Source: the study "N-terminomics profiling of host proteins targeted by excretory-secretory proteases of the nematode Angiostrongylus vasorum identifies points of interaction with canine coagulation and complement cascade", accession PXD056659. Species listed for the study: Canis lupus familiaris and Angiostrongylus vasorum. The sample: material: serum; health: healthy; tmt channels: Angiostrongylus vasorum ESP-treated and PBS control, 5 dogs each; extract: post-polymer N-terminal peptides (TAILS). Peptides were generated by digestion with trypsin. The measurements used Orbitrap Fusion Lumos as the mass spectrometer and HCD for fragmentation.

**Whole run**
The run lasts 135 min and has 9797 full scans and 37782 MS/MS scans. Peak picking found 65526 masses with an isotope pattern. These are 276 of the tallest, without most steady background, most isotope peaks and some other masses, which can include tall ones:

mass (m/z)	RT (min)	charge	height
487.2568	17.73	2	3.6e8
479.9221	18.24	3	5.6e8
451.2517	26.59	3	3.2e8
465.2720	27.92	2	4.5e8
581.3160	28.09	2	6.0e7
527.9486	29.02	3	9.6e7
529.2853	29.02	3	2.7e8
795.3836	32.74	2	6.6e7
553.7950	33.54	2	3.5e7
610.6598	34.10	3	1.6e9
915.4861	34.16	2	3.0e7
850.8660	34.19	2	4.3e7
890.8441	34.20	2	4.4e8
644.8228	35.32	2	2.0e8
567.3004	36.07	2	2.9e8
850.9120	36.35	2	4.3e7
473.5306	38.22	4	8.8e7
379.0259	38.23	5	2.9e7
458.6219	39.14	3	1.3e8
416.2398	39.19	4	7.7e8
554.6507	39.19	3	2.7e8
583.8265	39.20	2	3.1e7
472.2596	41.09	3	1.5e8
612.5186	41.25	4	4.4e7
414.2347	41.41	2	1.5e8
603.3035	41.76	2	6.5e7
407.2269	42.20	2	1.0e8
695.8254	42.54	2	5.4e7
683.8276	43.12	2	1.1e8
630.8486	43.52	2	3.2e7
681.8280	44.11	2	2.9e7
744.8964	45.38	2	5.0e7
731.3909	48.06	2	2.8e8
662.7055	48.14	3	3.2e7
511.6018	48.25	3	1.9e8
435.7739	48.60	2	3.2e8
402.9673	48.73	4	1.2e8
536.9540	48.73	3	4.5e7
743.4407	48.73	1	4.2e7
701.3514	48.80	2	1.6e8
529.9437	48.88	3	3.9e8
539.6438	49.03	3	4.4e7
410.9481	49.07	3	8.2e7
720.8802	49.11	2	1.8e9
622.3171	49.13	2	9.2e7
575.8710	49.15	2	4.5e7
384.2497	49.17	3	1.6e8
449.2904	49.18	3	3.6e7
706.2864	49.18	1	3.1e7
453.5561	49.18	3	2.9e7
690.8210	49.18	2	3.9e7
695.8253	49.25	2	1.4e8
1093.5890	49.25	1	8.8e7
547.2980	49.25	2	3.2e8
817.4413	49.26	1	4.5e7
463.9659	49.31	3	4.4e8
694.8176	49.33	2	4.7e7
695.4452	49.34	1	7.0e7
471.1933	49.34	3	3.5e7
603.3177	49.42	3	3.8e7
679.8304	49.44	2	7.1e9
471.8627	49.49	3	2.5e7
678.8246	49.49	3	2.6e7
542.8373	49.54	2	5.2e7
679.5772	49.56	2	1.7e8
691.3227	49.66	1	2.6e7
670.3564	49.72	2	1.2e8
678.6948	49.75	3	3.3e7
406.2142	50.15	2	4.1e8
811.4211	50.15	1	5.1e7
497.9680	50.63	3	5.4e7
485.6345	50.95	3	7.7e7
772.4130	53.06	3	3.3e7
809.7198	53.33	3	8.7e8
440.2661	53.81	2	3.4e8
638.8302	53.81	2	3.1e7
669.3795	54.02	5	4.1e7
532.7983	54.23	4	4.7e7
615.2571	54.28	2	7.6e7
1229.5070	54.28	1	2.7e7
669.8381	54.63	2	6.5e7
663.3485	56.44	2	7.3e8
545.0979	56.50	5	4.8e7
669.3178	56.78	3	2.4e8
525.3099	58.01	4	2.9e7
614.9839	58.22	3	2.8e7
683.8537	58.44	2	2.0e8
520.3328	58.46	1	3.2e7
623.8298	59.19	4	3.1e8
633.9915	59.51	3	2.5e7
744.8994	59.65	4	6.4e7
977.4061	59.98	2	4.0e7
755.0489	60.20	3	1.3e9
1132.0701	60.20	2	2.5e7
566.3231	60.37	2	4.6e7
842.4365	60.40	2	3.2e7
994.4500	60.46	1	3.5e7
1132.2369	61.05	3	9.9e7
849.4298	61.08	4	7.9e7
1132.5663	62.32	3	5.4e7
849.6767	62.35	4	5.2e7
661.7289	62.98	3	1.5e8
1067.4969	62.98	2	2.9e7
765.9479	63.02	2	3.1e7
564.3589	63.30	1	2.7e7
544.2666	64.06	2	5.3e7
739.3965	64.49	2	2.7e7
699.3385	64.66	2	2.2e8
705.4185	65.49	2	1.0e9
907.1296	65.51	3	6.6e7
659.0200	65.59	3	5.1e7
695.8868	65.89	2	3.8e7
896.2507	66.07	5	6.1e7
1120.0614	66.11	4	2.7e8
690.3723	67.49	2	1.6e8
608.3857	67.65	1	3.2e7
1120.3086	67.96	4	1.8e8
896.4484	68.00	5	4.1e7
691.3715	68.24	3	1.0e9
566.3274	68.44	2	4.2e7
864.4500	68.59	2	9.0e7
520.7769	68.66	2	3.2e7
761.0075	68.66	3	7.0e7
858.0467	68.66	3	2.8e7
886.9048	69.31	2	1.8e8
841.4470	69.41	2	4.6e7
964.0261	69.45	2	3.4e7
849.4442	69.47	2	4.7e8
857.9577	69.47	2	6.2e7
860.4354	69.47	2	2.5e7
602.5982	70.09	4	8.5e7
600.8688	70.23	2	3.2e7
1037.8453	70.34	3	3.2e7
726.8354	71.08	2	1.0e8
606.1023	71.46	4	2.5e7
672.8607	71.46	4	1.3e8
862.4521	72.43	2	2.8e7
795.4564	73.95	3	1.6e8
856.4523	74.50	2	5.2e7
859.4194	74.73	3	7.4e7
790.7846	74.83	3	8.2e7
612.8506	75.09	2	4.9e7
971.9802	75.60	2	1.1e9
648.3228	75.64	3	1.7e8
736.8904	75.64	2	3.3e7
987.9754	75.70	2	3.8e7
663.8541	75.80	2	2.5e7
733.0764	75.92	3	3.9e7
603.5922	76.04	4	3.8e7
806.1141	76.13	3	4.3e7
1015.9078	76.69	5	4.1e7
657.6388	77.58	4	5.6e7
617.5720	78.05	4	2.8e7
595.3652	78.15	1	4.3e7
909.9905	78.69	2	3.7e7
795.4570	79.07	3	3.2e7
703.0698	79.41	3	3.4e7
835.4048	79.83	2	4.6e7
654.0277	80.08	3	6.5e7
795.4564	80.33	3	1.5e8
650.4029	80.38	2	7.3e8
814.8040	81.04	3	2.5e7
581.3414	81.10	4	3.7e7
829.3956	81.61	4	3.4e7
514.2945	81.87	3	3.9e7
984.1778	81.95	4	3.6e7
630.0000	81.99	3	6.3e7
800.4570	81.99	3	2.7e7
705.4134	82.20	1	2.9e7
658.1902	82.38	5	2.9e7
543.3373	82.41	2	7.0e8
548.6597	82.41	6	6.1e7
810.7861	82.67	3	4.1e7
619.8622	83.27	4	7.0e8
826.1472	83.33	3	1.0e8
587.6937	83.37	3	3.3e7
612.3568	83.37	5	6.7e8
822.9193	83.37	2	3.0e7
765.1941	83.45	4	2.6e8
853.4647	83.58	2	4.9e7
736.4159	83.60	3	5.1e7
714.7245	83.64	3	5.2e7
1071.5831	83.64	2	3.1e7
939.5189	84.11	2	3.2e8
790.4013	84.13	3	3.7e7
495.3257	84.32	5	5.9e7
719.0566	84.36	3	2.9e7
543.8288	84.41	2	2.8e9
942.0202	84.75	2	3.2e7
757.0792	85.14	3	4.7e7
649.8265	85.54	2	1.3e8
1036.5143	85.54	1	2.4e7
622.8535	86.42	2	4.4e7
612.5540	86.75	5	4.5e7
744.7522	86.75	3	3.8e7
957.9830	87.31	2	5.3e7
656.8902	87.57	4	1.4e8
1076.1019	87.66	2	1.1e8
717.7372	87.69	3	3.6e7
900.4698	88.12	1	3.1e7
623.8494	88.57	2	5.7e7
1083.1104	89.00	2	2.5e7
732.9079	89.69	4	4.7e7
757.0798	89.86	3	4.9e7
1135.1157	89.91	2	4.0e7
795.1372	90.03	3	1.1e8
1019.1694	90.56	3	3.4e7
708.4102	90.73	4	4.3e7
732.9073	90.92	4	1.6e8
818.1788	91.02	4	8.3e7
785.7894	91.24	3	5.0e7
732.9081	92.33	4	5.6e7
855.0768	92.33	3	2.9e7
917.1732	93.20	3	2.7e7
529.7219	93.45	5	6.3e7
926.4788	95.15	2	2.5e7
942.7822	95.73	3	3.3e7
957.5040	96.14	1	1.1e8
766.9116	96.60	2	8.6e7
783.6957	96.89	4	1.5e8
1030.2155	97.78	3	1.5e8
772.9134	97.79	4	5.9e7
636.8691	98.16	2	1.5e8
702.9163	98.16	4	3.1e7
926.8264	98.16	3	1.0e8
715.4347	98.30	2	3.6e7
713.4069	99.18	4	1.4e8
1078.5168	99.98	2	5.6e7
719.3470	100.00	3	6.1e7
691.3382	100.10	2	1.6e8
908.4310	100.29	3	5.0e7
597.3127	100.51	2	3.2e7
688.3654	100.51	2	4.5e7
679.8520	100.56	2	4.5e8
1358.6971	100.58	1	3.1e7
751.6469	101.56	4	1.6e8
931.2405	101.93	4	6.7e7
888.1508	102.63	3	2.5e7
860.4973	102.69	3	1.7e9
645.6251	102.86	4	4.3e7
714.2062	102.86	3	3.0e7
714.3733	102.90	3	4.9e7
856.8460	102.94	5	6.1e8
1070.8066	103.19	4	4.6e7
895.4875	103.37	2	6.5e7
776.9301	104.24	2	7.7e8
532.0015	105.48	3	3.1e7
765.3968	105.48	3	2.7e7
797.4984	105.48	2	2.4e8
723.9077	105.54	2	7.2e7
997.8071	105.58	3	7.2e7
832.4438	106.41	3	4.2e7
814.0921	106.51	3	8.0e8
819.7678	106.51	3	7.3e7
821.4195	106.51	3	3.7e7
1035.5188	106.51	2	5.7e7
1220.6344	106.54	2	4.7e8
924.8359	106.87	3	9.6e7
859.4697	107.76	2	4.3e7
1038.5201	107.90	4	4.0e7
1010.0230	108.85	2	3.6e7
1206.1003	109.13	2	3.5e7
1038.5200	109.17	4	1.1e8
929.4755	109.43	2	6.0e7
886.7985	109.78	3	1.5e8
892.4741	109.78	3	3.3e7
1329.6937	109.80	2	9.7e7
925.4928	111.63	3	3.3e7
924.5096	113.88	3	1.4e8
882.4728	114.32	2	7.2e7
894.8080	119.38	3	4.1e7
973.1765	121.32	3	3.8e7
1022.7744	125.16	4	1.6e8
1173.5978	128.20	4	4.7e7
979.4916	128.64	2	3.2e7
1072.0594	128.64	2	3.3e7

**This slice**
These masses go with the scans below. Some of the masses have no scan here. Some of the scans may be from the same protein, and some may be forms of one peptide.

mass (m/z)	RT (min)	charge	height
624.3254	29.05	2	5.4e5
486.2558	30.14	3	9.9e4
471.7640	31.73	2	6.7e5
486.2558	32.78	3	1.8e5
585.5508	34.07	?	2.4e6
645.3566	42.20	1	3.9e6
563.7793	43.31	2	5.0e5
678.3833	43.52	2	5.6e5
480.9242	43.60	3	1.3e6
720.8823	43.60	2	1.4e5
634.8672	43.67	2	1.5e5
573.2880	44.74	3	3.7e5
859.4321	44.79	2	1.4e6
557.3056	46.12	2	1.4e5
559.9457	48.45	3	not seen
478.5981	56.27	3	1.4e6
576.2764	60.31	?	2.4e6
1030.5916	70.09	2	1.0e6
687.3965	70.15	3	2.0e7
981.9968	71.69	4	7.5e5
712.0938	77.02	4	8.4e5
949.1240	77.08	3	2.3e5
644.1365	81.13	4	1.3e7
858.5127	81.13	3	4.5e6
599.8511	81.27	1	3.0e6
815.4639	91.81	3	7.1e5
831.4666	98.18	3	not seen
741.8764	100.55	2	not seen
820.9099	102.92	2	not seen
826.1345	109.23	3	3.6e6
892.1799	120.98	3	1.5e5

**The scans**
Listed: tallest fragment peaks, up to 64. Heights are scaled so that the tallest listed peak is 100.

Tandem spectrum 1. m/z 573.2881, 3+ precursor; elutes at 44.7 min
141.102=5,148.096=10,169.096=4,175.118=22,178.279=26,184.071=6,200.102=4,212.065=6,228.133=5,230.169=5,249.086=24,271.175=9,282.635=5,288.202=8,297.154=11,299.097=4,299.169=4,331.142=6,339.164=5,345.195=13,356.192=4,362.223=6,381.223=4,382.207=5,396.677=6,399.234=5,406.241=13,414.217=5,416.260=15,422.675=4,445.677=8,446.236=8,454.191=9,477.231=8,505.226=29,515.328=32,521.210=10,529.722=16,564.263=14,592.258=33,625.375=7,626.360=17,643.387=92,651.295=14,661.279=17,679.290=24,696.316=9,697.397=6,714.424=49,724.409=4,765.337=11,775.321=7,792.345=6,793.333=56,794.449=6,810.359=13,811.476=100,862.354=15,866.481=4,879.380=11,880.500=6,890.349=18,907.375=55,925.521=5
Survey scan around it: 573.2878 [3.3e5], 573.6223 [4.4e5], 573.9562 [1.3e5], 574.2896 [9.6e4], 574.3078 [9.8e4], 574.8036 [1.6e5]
Sequence: (+229.16)-DC(+57.02)SSNNPAQVQLR
Probability: 0.99
Next best: none close
Protein: Clusterin (CLU, P25473, Canis lupus)
Matched peaks: {"141.102": "PA-CO internal", "169.096": "PA internal", "175.118": "y1", "200.102": "AQ internal", "228.133": "QV internal", "230.169": "tag ion", "271.175": "y2-NH3", "288.202": "y2", "297.154": "PAQ internal", "299.169": "AQV internal", "345.195": "b1", "356.192": "QVQ internal", "399.234": "y3-NH3", "406.241": "y7++", "416.260": "y3", "477.231": "a2", "505.226": "b2", "515.328": "y4", "564.263": "a3", "592.258": "b3", "626.360": "y5-NH3", "643.387": "y5", "651.295": "a4", "661.279": "b4-H2O", "679.290": "b4", "697.397": "y6-NH3", "714.424": "y6", "765.337": "a5", "775.321": "b5-H2O", "793.333": "b5", "794.449": "y7-NH3", "811.476": "y7", "879.380": "a6", "890.349": "b6-NH3", "907.375": "b6", "925.521": "y8"}

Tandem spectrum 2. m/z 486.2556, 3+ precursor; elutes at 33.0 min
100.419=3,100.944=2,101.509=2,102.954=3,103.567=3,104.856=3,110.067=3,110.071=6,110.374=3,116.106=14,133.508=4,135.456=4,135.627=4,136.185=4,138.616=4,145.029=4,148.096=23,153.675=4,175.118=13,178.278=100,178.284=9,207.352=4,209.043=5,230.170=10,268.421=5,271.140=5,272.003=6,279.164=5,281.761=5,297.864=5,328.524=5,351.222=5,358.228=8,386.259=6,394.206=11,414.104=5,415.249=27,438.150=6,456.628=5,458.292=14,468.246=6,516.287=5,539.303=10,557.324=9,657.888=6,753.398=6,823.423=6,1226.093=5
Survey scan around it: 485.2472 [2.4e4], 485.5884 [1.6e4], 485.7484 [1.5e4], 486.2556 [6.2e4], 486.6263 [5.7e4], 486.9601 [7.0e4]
Sequence: (+229.16)-QQAM(+15.99)DVNLHR
Probability: 0.70
Next best: none close
Protein: Clusterin (CLU, P25473, Canis lupus), if the peptide is right
Matched peaks: {"110.071": "imm H", "175.118": "y1", "230.170": "tag ion", "358.228": "b1", "458.292": "a2", "539.303": "y4", "557.324": "b3", "753.398": "y6"}

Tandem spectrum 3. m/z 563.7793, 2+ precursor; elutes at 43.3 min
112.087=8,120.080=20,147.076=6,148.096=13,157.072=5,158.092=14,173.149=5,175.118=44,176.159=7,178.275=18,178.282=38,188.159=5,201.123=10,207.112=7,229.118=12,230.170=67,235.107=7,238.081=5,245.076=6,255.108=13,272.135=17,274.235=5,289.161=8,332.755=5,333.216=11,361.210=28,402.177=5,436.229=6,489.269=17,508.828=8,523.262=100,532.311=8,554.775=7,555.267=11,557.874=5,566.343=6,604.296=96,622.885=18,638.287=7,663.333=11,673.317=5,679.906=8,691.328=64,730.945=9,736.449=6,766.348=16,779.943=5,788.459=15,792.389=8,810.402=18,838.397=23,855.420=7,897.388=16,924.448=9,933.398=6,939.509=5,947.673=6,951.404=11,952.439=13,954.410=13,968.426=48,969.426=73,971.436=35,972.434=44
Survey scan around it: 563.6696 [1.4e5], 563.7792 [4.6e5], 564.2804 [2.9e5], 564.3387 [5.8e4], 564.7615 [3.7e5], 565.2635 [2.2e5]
Sequence: (+229.16)-MQDSFNR
Probability: 0.99
Next best: none close
Protein: Clusterin (CLU, P25473, Canis lupus)
Matched peaks: {"112.087": "imm R-NH3", "120.080": "imm F", "158.092": "y1-NH3", "175.118": "y1", "207.112": "SF-CO internal", "230.170": "tag ion", "235.107": "SF internal", "272.135": "y2-NH3", "289.161": "y2", "333.216": "a1", "361.210": "b1", "436.229": "y3", "489.269": "b2", "523.262": "y4", "554.775": "p-H2O++", "555.267": "p-NH3++", "604.296": "b3", "638.287": "y5", "663.333": "a4", "673.317": "b4-H2O", "691.328": "b4", "766.348": "y6", "810.402": "a5", "838.397": "b5", "924.448": "a6", "952.439": "b6"}

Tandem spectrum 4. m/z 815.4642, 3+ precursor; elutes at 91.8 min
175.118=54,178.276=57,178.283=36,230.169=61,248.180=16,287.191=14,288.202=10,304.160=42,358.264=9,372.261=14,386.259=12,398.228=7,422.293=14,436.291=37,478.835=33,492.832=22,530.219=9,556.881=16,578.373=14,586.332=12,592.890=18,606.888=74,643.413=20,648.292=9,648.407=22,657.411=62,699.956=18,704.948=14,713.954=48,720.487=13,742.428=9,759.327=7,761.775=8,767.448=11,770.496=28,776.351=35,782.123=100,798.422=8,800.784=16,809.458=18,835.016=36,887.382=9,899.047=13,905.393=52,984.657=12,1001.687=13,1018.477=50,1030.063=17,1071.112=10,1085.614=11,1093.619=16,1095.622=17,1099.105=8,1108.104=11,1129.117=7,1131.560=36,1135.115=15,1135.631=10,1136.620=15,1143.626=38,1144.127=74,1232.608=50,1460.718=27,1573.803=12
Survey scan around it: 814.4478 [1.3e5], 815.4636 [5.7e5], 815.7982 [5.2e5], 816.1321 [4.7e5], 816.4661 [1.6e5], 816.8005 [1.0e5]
Sequence: (+229.16)-GVK(+229.16)QIK(+100.02)TLIEQTNEER
Probability: 0.90
Next best: none close
Protein: Clusterin (CLU, P25473, Canis lupus)
Matched peaks: {"175.118": "y1", "230.169": "tag ion", "287.191": "b1", "304.160": "y2", "358.264": "a2", "372.261": "b3++", "386.259": "b2", "436.291": "b4++", "492.832": "b5++", "530.219": "y4-NH3", "606.888": "b6++", "648.292": "y5", "648.407": "b7-H2O++", "657.411": "b7++", "704.948": "b8-H2O++", "713.954": "b8++", "759.327": "y6-NH3", "770.496": "b9++", "776.351": "y6", "809.458": "p-H2O+++", "835.016": "b10++", "887.382": "y7-H2O", "899.047": "b11++", "905.393": "y7", "984.657": "b5", "1018.477": "y8", "1030.063": "y14++", "1071.112": "b14++", "1131.560": "y9", "1135.631": "b15++", "1232.608": "y10", "1460.718": "y11", "1573.803": "y12"}

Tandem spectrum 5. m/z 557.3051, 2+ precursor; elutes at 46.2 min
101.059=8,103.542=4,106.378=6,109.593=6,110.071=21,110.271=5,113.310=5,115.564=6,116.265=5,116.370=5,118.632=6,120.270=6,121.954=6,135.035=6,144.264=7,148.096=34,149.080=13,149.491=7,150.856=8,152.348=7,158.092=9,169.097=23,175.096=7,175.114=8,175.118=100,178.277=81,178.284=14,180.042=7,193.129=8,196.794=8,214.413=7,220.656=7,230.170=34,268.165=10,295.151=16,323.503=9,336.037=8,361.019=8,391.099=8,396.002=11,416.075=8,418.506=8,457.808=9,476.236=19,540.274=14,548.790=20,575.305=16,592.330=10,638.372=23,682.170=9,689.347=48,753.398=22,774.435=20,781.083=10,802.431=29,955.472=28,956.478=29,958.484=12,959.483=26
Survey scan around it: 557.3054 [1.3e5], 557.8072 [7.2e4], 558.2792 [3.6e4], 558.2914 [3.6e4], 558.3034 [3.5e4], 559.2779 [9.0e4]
Sequence: (+229.16)-MDVNLHR
Probability: 0.99
Next best: none close
Protein: Clusterin (CLU, P25473, Canis lupus)
Matched peaks: {"110.071": "imm H", "158.092": "y1-NH3", "175.118": "y1", "230.170": "tag ion", "295.151": "y2-NH3", "476.236": "b2", "548.790": "p-NH3++", "575.305": "b3", "638.372": "y5", "689.347": "b4", "753.398": "y6", "774.435": "a5", "802.431": "b5"}

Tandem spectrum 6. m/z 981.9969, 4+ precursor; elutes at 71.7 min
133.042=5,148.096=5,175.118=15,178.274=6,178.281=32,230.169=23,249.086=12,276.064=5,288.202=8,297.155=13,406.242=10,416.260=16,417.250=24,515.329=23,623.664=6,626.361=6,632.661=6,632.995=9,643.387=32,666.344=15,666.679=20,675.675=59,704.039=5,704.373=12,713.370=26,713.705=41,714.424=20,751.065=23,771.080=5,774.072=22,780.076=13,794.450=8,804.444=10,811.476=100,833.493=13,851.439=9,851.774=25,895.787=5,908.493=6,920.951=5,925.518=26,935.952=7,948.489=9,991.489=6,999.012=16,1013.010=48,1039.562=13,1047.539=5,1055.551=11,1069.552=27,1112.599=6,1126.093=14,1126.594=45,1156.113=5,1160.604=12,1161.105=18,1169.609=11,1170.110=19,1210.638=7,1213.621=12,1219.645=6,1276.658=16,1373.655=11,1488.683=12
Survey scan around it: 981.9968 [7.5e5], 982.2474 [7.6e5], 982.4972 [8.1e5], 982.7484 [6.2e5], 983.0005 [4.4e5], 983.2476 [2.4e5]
Relative to scan 1, the neutral mass is about 2207.12 Da heavier. The peaks in common include scan 1's y2, y3, y4, y5, y6, y7, y7++ and y8.
Sequence: (+229.16)-MK(+229.16)DQC(+57.02)EK(+229.16)C(+57.02)QEILSVDC(+57.02)SSNNPAQVQLR
Probability: 0.99
Next best: none close
Protein: Clusterin (CLU, P25473, Canis lupus)
Matched peaks: {"133.042": "imm C(cam)", "175.118": "y1", "230.169": "tag ion", "276.064": "DC(+57.02) internal", "288.202": "y2", "297.155": "PAQ internal", "406.242": "y7++", "416.260": "y3", "417.250": "b3++", "515.329": "y4", "626.361": "y5-NH3", "632.661": "b9+++", "632.995": "b9+++ isotope", "643.387": "y5", "675.675": "b10+++", "713.370": "b11+++", "713.705": "b11+++ isotope", "714.424": "y6", "751.065": "b12+++", "780.076": "b13+++", "794.450": "y7-NH3", "804.444": "b7++", "811.476": "y7", "833.493": "b3", "851.439": "b15+++", "851.774": "b15+++ isotope", "908.493": "y8-NH3", "925.518": "y8", "948.489": "b9++", "1013.010": "b10++", "1039.562": "y9", "1069.552": "b11++", "1126.093": "b12++", "1126.594": "y10", "1160.604": "b13-H2O++", "1161.105": "b13-NH3++", "1169.609": "b13++", "1170.110": "b13++ isotope", "1210.638": "b14-NH3++", "1213.621": "y11", "1276.658": "b15++", "1373.655": "y12", "1488.683": "y13"}

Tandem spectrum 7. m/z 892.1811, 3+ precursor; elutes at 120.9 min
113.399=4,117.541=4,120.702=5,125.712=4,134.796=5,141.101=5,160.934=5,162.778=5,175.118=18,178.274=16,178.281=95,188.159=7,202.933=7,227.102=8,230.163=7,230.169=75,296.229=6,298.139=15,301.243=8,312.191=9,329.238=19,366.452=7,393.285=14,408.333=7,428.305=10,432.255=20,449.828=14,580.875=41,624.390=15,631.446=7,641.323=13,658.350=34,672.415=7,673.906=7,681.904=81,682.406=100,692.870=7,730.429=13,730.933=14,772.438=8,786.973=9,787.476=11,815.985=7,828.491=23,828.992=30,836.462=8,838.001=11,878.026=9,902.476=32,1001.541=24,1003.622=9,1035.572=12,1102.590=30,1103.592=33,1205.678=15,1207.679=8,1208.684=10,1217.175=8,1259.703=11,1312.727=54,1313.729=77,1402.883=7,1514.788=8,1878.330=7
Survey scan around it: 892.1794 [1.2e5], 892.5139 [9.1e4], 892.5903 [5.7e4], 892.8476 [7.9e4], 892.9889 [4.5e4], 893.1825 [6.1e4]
Sequence: (+229.16)-VVK(+229.16)LFDSDPITVMIPEAVSR
Probability: 0.99
Next best: none close
Protein: Clusterin (CLU, P25473, Canis lupus)
Matched peaks: {"175.118": "y1", "227.102": "PE internal", "230.169": "tag ion", "298.139": "PEA internal", "301.243": "a1", "312.191": "PIT internal", "329.238": "b1", "393.285": "b3++", "428.305": "b2", "432.255": "y4", "449.828": "b4++", "580.875": "b6++", "624.390": "b7++", "641.323": "y6-NH3", "658.350": "y6", "681.904": "b8++", "682.406": "b8++ isotope", "730.429": "b9++", "730.933": "b9++ isotope", "786.973": "b10++", "787.476": "b10++ isotope", "828.491": "b11-H2O++", "828.992": "b11-H2O++ isotope", "878.026": "b12-H2O++", "902.476": "y8", "1001.541": "y9", "1102.590": "y10", "1103.592": "y10 isotope", "1312.727": "y12", "1313.729": "y12 isotope", "1514.788": "y14"}

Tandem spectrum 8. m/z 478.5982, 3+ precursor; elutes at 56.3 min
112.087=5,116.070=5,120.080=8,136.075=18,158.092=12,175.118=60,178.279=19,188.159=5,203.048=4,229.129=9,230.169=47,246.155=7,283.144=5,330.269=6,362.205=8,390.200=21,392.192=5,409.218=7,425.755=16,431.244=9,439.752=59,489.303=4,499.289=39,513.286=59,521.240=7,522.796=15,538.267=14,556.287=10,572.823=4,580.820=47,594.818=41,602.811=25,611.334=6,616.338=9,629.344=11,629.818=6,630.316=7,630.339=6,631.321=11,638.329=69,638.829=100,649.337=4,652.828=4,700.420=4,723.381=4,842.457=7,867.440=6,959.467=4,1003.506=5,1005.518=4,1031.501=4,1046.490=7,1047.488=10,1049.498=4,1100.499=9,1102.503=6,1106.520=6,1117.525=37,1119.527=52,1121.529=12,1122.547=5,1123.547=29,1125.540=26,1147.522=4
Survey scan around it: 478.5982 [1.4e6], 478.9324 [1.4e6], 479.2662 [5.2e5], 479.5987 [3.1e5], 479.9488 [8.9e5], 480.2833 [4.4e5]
Sequence: (+229.16)-C(+57.02)MK(+229.16)FYAR
Probability: 0.99
Next best: none close
Protein: Clusterin (CLU, P25473, Canis lupus)
Matched peaks: {"112.087": "imm R-NH3", "120.080": "imm F", "136.075": "imm Y", "158.092": "y1-NH3", "175.118": "y1", "229.129": "y2-NH3", "230.169": "tag ion", "246.155": "y2", "362.205": "a1", "390.200": "b1", "392.192": "y3-NH3", "409.218": "y3", "431.244": "b3-NH3++", "439.752": "b3++", "513.286": "b4++", "521.240": "b2", "522.796": "y6++", "556.287": "y4", "594.818": "b5++", "630.339": "b6++"}

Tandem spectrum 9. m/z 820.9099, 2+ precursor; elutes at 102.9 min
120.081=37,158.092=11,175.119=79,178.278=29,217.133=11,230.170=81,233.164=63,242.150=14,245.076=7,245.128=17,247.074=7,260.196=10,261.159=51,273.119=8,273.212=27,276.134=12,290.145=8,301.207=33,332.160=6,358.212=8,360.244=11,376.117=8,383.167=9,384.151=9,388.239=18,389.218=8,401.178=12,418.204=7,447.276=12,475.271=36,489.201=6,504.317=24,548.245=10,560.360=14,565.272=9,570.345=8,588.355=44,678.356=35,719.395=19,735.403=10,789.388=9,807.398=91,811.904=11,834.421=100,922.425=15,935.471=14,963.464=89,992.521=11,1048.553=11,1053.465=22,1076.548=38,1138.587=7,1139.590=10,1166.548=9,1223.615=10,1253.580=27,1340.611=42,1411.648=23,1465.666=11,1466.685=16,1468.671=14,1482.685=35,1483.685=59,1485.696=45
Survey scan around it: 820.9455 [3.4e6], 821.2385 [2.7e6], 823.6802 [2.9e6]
Sequence: (+229.16)-ASSIMDELFQDR
Probability: 0.99
Next best: none close
Protein: Clusterin (CLU, P25473, Canis lupus)
Matched peaks: {"120.081": "imm F", "158.092": "y1-NH3", "175.119": "y1", "230.170": "tag ion", "233.164": "LF-CO internal", "245.076": "DE internal", "247.074": "MD internal", "261.159": "LF internal", "273.119": "y2-NH3", "273.212": "a1", "276.134": "FQ internal", "290.145": "y2", "301.207": "b1", "360.244": "a2", "376.117": "MDE internal", "388.239": "b2", "389.218": "LFQ internal", "401.178": "y3-NH3", "418.204": "y3", "447.276": "a3", "475.271": "b3", "489.201": "IMDE internal", "548.245": "y4-NH3", "560.360": "a4", "565.272": "y4", "570.345": "b4-H2O", "588.355": "b4", "678.356": "y5", "719.395": "b5", "789.388": "y6-H2O", "807.398": "y6", "811.904": "p-H2O++", "834.421": "b6", "922.425": "y7", "935.471": "a7", "963.464": "b7", "1048.553": "a8", "1053.465": "y8", "1076.548": "b8", "1166.548": "y9", "1223.615": "b9", "1253.580": "y10", "1340.611": "y11"}

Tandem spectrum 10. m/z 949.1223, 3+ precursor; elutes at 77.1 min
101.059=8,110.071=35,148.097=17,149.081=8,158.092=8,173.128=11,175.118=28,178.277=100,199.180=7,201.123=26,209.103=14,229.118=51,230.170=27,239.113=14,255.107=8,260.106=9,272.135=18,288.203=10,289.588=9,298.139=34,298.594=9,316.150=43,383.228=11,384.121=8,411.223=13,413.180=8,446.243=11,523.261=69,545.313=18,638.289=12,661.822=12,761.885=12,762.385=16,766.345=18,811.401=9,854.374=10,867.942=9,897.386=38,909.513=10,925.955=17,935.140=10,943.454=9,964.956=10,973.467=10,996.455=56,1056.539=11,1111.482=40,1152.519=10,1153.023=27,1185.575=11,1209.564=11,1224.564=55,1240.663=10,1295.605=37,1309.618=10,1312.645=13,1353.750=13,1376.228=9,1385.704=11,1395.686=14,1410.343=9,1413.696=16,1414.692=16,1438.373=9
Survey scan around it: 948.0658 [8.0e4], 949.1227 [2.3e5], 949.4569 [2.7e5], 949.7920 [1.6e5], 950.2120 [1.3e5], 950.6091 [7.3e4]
Relative to scan 3, the neutral mass is about 1718.80 Da heavier. The peaks in common include scan 3's y1, y4, y5 and y6.
Sequence: IDSLLENDRQQTHALDVMQDSFNR
Probability: 0.99
Next best: none close
Protein: Clusterin (CLU, P25473, Canis lupus)
Matched peaks: {"110.071": "imm H", "158.092": "y1-NH3", "175.118": "y1", "201.123": "a2", "209.103": "HA internal", "229.118": "b2", "239.113": "TH internal", "260.106": "MQ internal", "272.135": "y2-NH3", "298.139": "b3-H2O", "316.150": "b3", "411.223": "b4-H2O", "523.261": "y4", "638.289": "y5", "766.345": "y6", "811.401": "b14++", "867.942": "b15++", "897.386": "y7", "943.454": "p-NH3+++", "964.956": "y16-NH3++", "973.467": "y16++", "996.455": "y8", "1056.539": "b9", "1111.482": "y9", "1152.519": "y19++", "1153.023": "y19++ isotope", "1224.564": "y10", "1295.605": "y11", "1312.645": "b11", "1385.704": "a12", "1395.686": "b12-H2O", "1413.696": "b12", "1414.692": "b12 isotope"}

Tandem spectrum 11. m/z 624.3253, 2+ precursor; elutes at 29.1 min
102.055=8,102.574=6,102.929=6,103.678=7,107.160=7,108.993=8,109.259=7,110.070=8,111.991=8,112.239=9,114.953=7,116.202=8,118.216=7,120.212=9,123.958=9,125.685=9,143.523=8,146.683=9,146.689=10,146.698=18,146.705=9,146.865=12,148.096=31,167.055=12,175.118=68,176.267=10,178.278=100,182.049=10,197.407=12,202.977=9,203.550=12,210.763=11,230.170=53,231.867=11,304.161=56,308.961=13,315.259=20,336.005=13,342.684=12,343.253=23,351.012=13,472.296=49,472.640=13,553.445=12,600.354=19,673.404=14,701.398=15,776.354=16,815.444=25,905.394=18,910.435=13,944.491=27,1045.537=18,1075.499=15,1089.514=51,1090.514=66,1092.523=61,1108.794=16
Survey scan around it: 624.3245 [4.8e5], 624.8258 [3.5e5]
Compared with scan 4, this peptide measures about 1196.73 Da lighter. Shared peaks include that scan's y1, y2, y6 and y7.
Sequence: (+229.16)-IEQTNEER
Probability: 0.99
Next best: none close
Protein: Clusterin (CLU, P25473, Canis lupus)
Matched peaks: {"102.055": "imm E", "175.118": "y1", "230.170": "tag ion", "304.161": "y2", "315.259": "a1", "343.253": "b1", "472.296": "b2", "600.354": "b3", "673.404": "a4", "701.398": "b4", "776.354": "y6", "815.444": "b5", "905.394": "y7", "944.491": "b6"}

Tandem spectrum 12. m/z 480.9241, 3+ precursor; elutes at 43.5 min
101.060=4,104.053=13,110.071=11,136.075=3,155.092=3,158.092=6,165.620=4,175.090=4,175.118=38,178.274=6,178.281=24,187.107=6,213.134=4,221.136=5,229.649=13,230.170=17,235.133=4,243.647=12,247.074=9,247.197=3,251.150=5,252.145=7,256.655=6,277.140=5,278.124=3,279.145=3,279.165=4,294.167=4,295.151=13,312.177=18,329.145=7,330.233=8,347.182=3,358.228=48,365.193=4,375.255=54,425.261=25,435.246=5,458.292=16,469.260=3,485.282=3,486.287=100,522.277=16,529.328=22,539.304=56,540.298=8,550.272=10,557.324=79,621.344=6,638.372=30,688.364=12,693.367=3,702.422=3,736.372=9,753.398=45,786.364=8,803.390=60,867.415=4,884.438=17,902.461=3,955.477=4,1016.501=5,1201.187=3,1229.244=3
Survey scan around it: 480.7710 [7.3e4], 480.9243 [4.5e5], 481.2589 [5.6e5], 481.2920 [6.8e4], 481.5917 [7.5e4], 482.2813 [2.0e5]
Compared with scan 5, the neutral mass is about 327.15 Da heavier. Shared peaks include that scan's y1, y5 and y6. Shifted by that mass: that scan's b2 to 803.390 (b5 here), b3 to 902.461 (b6 here), b4 to 1016.501 (b7 here).
Sequence: (+229.16)-QQAMDVNLHR
Probability: 0.99
Next best: none close
Protein: Clusterin (CLU, P25473, Canis lupus)
Matched peaks: {"104.053": "imm M", "110.071": "imm H", "158.092": "y1-NH3", "175.118": "y1", "213.134": "y3++", "230.170": "tag ion", "247.074": "MD internal", "251.150": "LH internal", "294.167": "y2-H2O", "295.151": "y2-NH3", "312.177": "y2", "329.145": "DVN internal", "330.233": "a1", "358.228": "b1", "365.193": "NLH internal", "425.261": "y3", "458.292": "a2", "469.260": "b2-NH3", "486.287": "b2", "522.277": "y4-NH3", "529.328": "a3", "539.304": "y4", "540.298": "b3-NH3", "557.324": "b3", "621.344": "y5-NH3", "638.372": "y5", "688.364": "b4", "736.372": "y6-NH3", "753.398": "y6", "786.364": "b5-NH3", "803.390": "b5", "867.415": "y7-NH3", "884.438": "y7", "902.461": "b6", "955.477": "y8", "1016.501": "b7"}

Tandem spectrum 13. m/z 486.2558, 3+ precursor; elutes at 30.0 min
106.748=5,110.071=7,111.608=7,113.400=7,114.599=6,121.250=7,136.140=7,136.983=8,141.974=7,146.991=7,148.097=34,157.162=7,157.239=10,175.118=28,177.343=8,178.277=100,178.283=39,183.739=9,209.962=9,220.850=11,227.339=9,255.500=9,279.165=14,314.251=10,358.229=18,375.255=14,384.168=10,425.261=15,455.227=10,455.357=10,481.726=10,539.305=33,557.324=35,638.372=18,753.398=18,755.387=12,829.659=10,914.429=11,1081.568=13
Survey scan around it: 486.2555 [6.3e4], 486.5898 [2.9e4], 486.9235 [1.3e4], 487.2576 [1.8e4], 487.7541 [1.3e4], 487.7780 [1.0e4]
Against scan 12, the neutral mass is about 16.00 Da heavier. Shared peaks include that scan's b1, b3, y1, y3, y4, y5 and y6.
Sequence: (+229.16)-QQAM(+15.99)DVNLHR
Probability: 0.99
Next best: none close
Protein: Clusterin (CLU, P25473, Canis lupus)
Matched peaks: {"110.071": "imm H", "175.118": "y1", "358.229": "b1", "425.261": "y3", "539.305": "y4", "557.324": "b3", "638.372": "y5", "753.398": "y6", "755.387": "b5-CH4SO"}

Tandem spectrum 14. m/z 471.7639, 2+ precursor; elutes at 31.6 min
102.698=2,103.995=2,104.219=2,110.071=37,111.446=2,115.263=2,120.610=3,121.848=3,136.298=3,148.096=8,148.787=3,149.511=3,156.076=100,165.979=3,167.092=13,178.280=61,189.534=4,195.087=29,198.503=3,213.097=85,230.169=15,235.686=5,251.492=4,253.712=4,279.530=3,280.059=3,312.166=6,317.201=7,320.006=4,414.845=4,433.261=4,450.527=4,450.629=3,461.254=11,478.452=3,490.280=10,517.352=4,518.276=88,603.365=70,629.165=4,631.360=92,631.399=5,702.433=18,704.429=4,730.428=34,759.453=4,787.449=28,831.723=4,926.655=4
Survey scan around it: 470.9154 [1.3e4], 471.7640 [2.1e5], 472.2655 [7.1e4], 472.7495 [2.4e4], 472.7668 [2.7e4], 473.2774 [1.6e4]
Sequence: (+229.16)-SGSGLVGH
Probability: 0.99
Next best: none close
Protein: Clusterin (CLU, P25473, Canis lupus)
Matched peaks: {"110.071": "imm H", "156.076": "y1", "195.087": "y2-H2O", "213.097": "y2", "230.169": "tag ion", "312.166": "y3", "317.201": "b1", "433.261": "a3", "461.254": "b3", "490.280": "a4", "518.276": "b4", "603.365": "a5", "631.360": "b5", "702.433": "a6", "730.428": "b6", "759.453": "a7", "787.449": "b7"}

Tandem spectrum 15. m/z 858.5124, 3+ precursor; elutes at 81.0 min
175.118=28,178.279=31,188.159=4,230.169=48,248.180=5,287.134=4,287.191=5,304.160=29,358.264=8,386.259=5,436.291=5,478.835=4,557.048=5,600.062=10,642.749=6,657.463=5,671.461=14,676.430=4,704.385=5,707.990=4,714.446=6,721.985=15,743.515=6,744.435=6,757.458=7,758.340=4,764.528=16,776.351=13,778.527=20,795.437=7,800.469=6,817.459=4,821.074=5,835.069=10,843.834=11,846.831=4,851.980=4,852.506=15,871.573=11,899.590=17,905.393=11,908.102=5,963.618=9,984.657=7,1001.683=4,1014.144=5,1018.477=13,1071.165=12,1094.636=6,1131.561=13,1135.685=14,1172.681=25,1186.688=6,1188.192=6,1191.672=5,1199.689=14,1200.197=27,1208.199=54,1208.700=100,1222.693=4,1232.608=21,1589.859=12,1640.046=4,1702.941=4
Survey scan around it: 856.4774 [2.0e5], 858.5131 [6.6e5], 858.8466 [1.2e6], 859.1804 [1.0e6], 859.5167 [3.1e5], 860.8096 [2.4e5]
Compared with scan 4, the neutral mass is about 129.14 Da heavier. Shared peaks include that scan's b5, y1, y2, y6, y7, y8, y9 and y10. Moved by the same mass, divided by the ion's charge: that scan's b6++ to 671.461, b7++ to 721.985, b8++ to 778.527, b9++ to 835.069, b10++ to 899.590.
Sequence: (+229.16)-GVK(+229.16)QIK(+229.16)TLIEQTNEER
Probability: 0.99
Next best: none close
Protein: Clusterin (CLU, P25473, Canis lupus)
Matched peaks: {"175.118": "y1", "230.169": "tag ion", "287.134": "y2-NH3", "287.191": "b1", "304.160": "y2", "358.264": "a2", "386.259": "b2", "436.291": "b4++", "671.461": "b6++", "721.985": "b7++", "743.515": "b3", "758.340": "y6-H2O", "776.351": "y6", "778.527": "b8++", "795.437": "y11++", "835.069": "b9++", "851.980": "y12++", "852.506": "p-H2O+++", "871.573": "b4", "899.590": "b10++", "905.393": "y7", "963.618": "b11++", "984.657": "b5", "1014.144": "b12++", "1018.477": "y8", "1071.165": "b13++", "1094.636": "y14++", "1131.561": "y9", "1135.685": "b14++", "1200.197": "b15++", "1232.608": "y10", "1589.859": "y11", "1702.941": "y12"}

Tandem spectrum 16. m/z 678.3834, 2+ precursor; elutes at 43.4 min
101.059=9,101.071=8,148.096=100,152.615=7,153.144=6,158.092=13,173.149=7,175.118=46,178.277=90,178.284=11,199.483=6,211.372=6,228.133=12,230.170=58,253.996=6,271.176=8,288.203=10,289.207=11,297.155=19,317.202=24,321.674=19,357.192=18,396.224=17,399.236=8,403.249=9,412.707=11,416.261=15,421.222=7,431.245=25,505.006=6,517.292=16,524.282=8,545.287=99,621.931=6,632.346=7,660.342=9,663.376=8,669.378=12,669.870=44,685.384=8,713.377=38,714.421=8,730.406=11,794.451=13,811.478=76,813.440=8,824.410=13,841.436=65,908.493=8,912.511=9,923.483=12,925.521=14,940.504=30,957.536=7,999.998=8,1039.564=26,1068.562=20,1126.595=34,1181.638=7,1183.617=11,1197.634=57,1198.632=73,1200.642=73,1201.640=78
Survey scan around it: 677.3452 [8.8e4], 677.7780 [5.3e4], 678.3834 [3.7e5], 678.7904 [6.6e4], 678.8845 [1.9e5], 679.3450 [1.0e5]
Relative to scan 1, the neutral mass is about 362.09 Da lighter. Shared peaks include that scan's y1, y2, y3, y6, y7 and y8. Moved by the same mass: scan 1's b4 to 317.202 (b1 here), b5 to 431.245 (b2 here), b6 to 545.287 (b3 here).
Sequence: (+229.16)-SNNPAQVQLR
Probability: 0.99
Next best: none close
Protein: Clusterin (CLU, P25473, Canis lupus)
Matched peaks: {"101.071": "imm Q", "158.092": "y1-NH3", "175.118": "y1", "228.133": "QV internal", "230.170": "tag ion", "271.176": "y2-NH3", "288.203": "y2", "289.207": "a1", "297.155": "PAQ internal", "317.202": "b1", "396.224": "PAQV internal", "399.236": "y3-NH3", "403.249": "a2", "416.261": "y3", "431.245": "b2", "517.292": "a3", "524.282": "PAQVQ internal", "545.287": "b3", "669.378": "p-H2O++", "669.870": "p-NH3++", "685.384": "a5", "713.377": "b5", "714.421": "y6", "794.451": "y7-NH3", "811.478": "y7", "813.440": "a6", "824.410": "b6-NH3", "841.436": "b6", "908.493": "y8-NH3", "912.511": "a7", "923.483": "b7-NH3", "925.521": "y8", "940.504": "b7", "1039.564": "y9", "1068.562": "b8", "1181.638": "b9"}

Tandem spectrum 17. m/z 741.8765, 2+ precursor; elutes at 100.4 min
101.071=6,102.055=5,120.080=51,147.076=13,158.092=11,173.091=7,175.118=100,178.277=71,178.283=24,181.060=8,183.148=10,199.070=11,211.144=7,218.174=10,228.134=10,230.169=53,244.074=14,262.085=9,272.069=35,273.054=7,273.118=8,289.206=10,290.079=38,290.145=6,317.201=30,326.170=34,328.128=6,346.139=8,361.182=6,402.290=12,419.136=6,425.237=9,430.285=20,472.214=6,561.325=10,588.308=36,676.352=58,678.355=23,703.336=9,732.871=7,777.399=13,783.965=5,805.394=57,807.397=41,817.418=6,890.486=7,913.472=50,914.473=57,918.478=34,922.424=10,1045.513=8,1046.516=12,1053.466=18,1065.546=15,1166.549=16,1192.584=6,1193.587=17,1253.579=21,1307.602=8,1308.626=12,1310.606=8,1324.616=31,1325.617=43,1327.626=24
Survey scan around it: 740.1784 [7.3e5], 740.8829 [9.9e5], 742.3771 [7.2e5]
Relative to scan 9, this peptide measures about 158.07 Da lighter. Shared peaks include scan 9's y1, y2, y5, y6, y7, y8 and y9. Moved by the same mass: that scan's b3 to 317.201 (b1 here), b4 to 430.285 (b2 here), b5 to 561.325 (b3 here), b6 to 676.352 (b4 here), b7 to 805.394 (b5 here).
Sequence: (+229.16)-SIMDELFQDR
Probability: 0.99
Next best: none close
Protein: Clusterin (CLU, P25473, Canis lupus)
Matched peaks: {"101.071": "imm Q", "102.055": "imm E", "120.080": "imm F", "158.092": "y1-NH3", "175.118": "y1", "230.169": "tag ion", "273.118": "y2-NH3", "289.206": "a1", "290.145": "y2", "317.201": "b1", "402.290": "a2", "430.285": "b2", "561.325": "b3", "676.352": "b4", "678.355": "y5", "732.871": "p-H2O++", "777.399": "a5", "805.394": "b5", "807.397": "y6", "890.486": "a6", "918.478": "b6", "922.424": "y7", "1053.466": "y8", "1065.546": "b7", "1166.549": "y9", "1308.626": "b9"}

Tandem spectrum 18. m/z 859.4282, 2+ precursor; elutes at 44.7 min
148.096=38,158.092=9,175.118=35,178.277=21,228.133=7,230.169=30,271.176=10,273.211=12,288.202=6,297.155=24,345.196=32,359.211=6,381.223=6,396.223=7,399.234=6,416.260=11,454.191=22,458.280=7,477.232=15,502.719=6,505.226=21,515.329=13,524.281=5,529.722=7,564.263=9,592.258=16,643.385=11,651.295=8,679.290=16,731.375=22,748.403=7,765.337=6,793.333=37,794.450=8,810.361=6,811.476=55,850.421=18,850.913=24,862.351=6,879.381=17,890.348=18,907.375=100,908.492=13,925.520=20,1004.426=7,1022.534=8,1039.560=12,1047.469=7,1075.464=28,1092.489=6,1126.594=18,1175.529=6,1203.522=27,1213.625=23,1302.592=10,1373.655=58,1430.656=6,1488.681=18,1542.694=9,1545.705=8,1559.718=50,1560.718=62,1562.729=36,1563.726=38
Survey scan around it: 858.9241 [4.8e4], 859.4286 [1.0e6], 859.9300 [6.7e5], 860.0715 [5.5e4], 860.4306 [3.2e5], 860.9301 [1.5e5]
The same neutral mass as scan 1, in a different charge state and at about the same time. Shared peaks include that scan's b6, y1, y2, y3, y4, y5, y7 and y8.
Sequence: (+229.16)-DC(+57.02)SSNNPAQVQLR
Probability: 0.99
Next best: none close
Protein: Clusterin (CLU, P25473, Canis lupus)
Matched peaks: {"158.092": "y1-NH3", "175.118": "y1", "228.133": "QV internal", "230.169": "tag ion", "271.176": "y2-NH3", "288.202": "y2", "297.155": "PAQ internal", "345.196": "b1", "396.223": "PAQV internal", "399.234": "y3-NH3", "416.260": "y3", "477.232": "a2", "505.226": "b2", "515.329": "y4", "524.281": "PAQVQ internal", "564.263": "a3", "592.258": "b3", "643.385": "y5", "651.295": "a4", "679.290": "b4", "765.337": "a5", "793.333": "b5", "794.450": "y7-NH3", "811.476": "y7", "850.421": "p-H2O++", "850.913": "p-NH3++", "879.381": "a6", "890.348": "b6-NH3", "907.375": "b6", "908.492": "y8-NH3", "925.520": "y8", "1004.426": "b7", "1022.534": "y9-NH3", "1039.560": "y9", "1047.469": "a8", "1075.464": "b8", "1126.594": "y10", "1175.529": "a9", "1203.522": "b9", "1213.625": "y11", "1302.592": "b10", "1373.655": "y12", "1430.656": "b11"}

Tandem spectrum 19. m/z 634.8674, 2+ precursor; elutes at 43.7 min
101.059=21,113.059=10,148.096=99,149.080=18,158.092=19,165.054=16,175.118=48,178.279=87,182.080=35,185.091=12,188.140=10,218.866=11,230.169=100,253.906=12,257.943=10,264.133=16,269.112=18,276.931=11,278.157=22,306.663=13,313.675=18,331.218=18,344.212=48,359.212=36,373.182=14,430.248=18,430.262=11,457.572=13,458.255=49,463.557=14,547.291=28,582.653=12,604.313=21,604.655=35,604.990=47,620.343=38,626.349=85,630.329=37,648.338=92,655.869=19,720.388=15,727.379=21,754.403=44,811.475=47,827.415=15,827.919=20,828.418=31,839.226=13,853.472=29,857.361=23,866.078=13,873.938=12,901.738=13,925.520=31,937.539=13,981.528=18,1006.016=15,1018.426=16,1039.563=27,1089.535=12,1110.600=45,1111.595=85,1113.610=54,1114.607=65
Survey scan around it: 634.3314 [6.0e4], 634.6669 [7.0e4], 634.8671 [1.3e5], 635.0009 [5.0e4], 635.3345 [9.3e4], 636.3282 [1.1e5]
Relative to scan 16, this peptide measures about 87.03 Da lighter. Shared peaks include scan 16's y1, y7 and y8. Shifted by that mass: that scan's b2 to 344.212 (b1 here), b3 to 458.255 (b2 here), b5 to 626.349 (b4 here), b6 to 754.403 (b5 here), b7 to 853.472 (b6 here).
Sequence: (+229.16)-NNPAQVQLR
Probability: 0.99
Next best: none close
Protein: Clusterin (CLU, P25473, Canis lupus)
Matched peaks: {"158.092": "y1-NH3", "175.118": "y1", "230.169": "tag ion", "344.212": "b1", "430.262": "a2", "458.255": "b2", "626.349": "b4", "754.403": "b5", "811.475": "y7", "853.472": "b6", "925.520": "y8", "981.528": "b7"}

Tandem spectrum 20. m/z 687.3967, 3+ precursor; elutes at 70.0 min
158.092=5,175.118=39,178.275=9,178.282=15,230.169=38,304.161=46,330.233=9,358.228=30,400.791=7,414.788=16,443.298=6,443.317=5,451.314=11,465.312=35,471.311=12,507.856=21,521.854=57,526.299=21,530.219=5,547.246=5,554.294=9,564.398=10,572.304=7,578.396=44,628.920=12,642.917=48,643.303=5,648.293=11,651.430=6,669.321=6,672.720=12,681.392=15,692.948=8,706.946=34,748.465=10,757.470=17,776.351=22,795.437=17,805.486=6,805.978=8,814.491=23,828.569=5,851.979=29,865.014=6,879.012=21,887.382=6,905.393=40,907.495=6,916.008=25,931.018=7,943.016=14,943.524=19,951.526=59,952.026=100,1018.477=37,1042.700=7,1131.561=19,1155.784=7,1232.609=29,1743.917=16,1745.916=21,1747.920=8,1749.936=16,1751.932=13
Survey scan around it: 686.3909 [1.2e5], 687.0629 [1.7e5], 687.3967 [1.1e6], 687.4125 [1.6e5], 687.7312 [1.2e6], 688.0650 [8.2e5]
Compared with scan 15, the neutral mass is about 513.35 Da lighter. The peaks in common include scan 15's y2, y6, y7, y8, y9, y10, y11++ and y12++. Moved by the same mass, divided by the ion's charge: scan 15's b4 to 358.228 (b1 here), b5 to 471.311 (b2 here), b6++ to 414.788 (b3++ here), b7++ to 465.312 (b4++ here), b8++ to 521.854 (b5++ here).
Sequence: (+229.16)-QIK(+229.16)TLIEQTNEER
Probability: 0.99
Next best: none close
Protein: Clusterin (CLU, P25473, Canis lupus)
Matched peaks: {"158.092": "y1-NH3", "175.118": "y1", "230.169": "tag ion", "304.161": "y2", "330.233": "a1", "358.228": "b1", "414.788": "b3++", "443.317": "a2", "465.312": "b4++", "471.311": "b2", "521.854": "b5++", "530.219": "y4-NH3", "547.246": "y4", "578.396": "b6++", "642.917": "b7++", "648.293": "y5", "681.392": "p-H2O+++", "706.946": "b8++", "748.465": "b9-H2O++", "757.470": "b9++", "776.351": "y6", "795.437": "y11++", "805.486": "b10-H2O++", "805.978": "b10-NH3++", "814.491": "b10++", "828.569": "b3", "851.979": "y12++", "879.012": "b11++", "887.382": "y7-H2O", "905.393": "y7", "1018.477": "y8", "1042.700": "b5", "1131.561": "y9", "1155.784": "b6", "1232.609": "y10"}

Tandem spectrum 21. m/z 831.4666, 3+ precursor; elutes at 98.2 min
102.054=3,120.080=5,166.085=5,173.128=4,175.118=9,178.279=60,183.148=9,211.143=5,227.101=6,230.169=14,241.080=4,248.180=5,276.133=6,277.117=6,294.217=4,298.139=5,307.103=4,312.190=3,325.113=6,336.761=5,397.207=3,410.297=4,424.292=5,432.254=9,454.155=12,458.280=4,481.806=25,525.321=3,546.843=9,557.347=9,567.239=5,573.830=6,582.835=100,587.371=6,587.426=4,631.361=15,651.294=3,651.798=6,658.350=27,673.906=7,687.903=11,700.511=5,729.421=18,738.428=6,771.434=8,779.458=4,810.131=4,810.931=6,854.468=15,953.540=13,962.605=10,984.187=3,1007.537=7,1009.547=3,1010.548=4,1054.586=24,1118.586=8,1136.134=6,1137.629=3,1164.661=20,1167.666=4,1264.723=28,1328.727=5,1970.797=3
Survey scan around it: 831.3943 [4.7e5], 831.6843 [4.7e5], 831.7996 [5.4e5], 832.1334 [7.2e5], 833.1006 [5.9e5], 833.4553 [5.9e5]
Against scan 7, the neutral mass is about 182.14 Da lighter. Recurring here: that scan's y1, y4 and y6.
Sequence: (+229.16)-K(+229.16)LFDSDPITVM(+15.99)IPEAVSR
Probability: 0.99
Next best: none close
Protein: Clusterin (CLU, P25473, Canis lupus)
Matched peaks: {"102.054": "imm E", "120.080": "imm F", "175.118": "y1", "183.148": "PI-CO internal", "211.143": "PI internal", "227.101": "PE internal", "230.169": "tag ion", "294.217": "b1++", "298.139": "PEA internal", "312.190": "PIT internal", "397.207": "PEAV internal", "424.292": "b3++", "432.254": "y4", "481.806": "b4++", "525.321": "b5++", "573.830": "b6-H2O++", "582.835": "b6++", "587.426": "b1", "631.361": "b7++", "658.350": "y6", "687.903": "b8++", "700.511": "b2", "729.421": "b9-H2O++", "738.428": "b9++", "771.434": "y7", "810.131": "p-CH4SO+++", "854.468": "y8-CH4SO", "953.540": "y9-CH4SO", "962.605": "b4", "1054.586": "y10-CH4SO", "1118.586": "y10", "1164.661": "b6", "1167.666": "y11-CH4SO", "1264.723": "y12-CH4SO", "1328.727": "y12"}

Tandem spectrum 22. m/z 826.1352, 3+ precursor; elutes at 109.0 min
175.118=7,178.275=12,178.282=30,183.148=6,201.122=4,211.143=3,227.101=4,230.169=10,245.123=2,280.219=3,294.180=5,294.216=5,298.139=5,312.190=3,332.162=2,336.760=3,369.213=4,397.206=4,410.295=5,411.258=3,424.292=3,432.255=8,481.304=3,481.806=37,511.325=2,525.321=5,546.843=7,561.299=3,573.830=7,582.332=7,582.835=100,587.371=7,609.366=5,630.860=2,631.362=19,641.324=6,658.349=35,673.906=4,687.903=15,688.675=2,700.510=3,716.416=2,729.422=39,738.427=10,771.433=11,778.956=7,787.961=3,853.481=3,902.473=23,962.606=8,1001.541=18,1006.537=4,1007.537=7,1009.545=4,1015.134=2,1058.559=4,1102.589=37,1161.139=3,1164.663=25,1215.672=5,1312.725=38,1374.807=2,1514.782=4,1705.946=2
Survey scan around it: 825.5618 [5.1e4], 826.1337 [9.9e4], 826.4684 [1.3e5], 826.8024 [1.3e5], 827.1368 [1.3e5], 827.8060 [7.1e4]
Relative to scan 21, this peptide measures about 15.99 Da lighter. The peaks in common include scan 21's b6++, b7++, b8++, b9++, y1, y4, y6 and y7. Shifted by that mass: scan 21's y10 to 1102.589, y12 to 1312.725.
Sequence: (+229.16)-K(+229.16)LFDSDPITVMIPEAVSR
Probability: 0.99
Next best: none close
Protein: Clusterin (CLU, P25473, Canis lupus)
Matched peaks: {"175.118": "y1", "183.148": "PI-CO internal", "201.122": "TV internal", "211.143": "PI internal", "227.101": "PE internal", "230.169": "tag ion", "245.123": "y2-NH3", "294.180": "PIT-H2O internal", "294.216": "b1++", "298.139": "PEA internal", "312.190": "PIT internal", "332.162": "TVM internal", "397.206": "PEAV internal", "411.258": "PITV internal", "424.292": "b3++", "432.255": "y4", "481.806": "b4++", "525.321": "b5++", "561.299": "y5", "573.830": "b6-H2O++", "582.835": "b6++", "631.362": "b7++", "641.324": "y6-NH3", "658.349": "y6", "687.903": "b8++", "700.510": "b2", "729.422": "b9-H2O++", "738.427": "b9++", "771.433": "y7", "778.956": "b10-H2O++", "787.961": "b10++", "853.481": "b11++", "902.473": "y8", "962.606": "b4", "1001.541": "y9", "1102.589": "y10", "1164.663": "b6", "1215.672": "y11", "1312.725": "y12", "1374.807": "b8", "1514.782": "y14", "1705.946": "b11"}

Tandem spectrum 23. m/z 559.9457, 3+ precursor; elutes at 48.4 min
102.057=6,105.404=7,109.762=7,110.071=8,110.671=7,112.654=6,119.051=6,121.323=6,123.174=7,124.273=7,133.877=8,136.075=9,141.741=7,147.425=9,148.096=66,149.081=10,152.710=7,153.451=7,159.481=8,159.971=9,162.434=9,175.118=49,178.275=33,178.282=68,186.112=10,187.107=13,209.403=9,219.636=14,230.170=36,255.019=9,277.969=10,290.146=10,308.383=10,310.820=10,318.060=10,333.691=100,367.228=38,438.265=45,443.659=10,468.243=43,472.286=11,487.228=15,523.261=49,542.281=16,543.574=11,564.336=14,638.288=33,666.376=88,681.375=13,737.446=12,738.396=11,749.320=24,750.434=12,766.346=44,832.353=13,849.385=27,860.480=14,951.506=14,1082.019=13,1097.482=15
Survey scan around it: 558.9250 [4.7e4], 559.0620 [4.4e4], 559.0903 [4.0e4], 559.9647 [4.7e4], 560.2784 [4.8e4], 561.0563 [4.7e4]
Against scan 3, this peptide measures about 551.27 Da heavier. The peaks in common include scan 3's y1, y4, y5 and y6.
Sequence: (+229.16)-HALDVM(+15.99)QDSFNR
Probability: 0.99
Next best: none close
Protein: Clusterin (CLU, P25473, Canis lupus)
Matched peaks: {"110.071": "imm H", "175.118": "y1", "219.636": "b2++", "230.170": "tag ion", "333.691": "b4++", "367.228": "b1", "438.265": "b2", "523.261": "y4", "638.288": "y5", "666.376": "b4", "749.320": "y6-NH3", "766.346": "y6", "849.385": "y7-CH4SO"}

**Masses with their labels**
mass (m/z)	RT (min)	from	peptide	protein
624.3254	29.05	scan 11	(+229.16)-IEQTNEER	CLU
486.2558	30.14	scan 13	(+229.16)-QQAM(+15.99)DVNLHR	CLU
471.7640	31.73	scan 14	(+229.16)-SGSGLVGH	CLU
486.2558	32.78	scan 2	(+229.16)-QQAM(+15.99)DVNLHR (uncertain)	CLU, if the peptide is right
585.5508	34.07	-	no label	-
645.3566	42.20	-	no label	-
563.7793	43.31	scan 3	(+229.16)-MQDSFNR	CLU
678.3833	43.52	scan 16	(+229.16)-SNNPAQVQLR	CLU
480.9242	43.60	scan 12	(+229.16)-QQAMDVNLHR	CLU
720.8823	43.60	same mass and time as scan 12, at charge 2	(+229.16)-QQAMDVNLHR	CLU
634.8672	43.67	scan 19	(+229.16)-NNPAQVQLR	CLU
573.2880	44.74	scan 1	(+229.16)-DC(+57.02)SSNNPAQVQLR	CLU
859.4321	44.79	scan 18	(+229.16)-DC(+57.02)SSNNPAQVQLR	CLU
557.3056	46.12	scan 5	(+229.16)-MDVNLHR	CLU
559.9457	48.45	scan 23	(+229.16)-HALDVM(+15.99)QDSFNR	CLU
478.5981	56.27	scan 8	(+229.16)-C(+57.02)MK(+229.16)FYAR	CLU
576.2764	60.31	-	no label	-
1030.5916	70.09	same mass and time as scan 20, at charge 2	(+229.16)-QIK(+229.16)TLIEQTNEER	CLU
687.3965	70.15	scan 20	(+229.16)-QIK(+229.16)TLIEQTNEER	CLU
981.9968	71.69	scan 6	(+229.16)-MK(+229.16)DQC(+57.02)EK(+229.16)C(+57.02)QEILSVDC(+57.02)SSNNPAQVQLR	CLU
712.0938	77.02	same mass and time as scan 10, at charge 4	IDSLLENDRQQTHALDVMQDSFNR	CLU
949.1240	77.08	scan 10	IDSLLENDRQQTHALDVMQDSFNR	CLU
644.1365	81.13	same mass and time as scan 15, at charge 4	(+229.16)-GVK(+229.16)QIK(+229.16)TLIEQTNEER	CLU
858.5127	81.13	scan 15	(+229.16)-GVK(+229.16)QIK(+229.16)TLIEQTNEER	CLU
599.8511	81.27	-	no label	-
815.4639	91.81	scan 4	(+229.16)-GVK(+229.16)QIK(+100.02)TLIEQTNEER	CLU
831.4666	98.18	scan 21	(+229.16)-K(+229.16)LFDSDPITVM(+15.99)IPEAVSR	CLU
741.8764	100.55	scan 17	(+229.16)-SIMDELFQDR	CLU
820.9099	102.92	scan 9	(+229.16)-ASSIMDELFQDR	CLU
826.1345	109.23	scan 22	(+229.16)-K(+229.16)LFDSDPITVMIPEAVSR	CLU
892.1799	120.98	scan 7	(+229.16)-VVK(+229.16)LFDSDPITVMIPEAVSR	CLU

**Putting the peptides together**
- Scans 1, 3, 4, 5, 6, 7, 8, 9, 10, 11, 12, 13, 14, 15, 16, 17, 18, 19, 20, 21, 22 and 23: 18 peptides of Clusterin (CLU, P25473, Canis lupus). These scans cover residues 52-67, 121-127, 131-138, 159-194, 254-263, 294-320 and 402-421 of its 445 residues. Scan 2 may belong here too.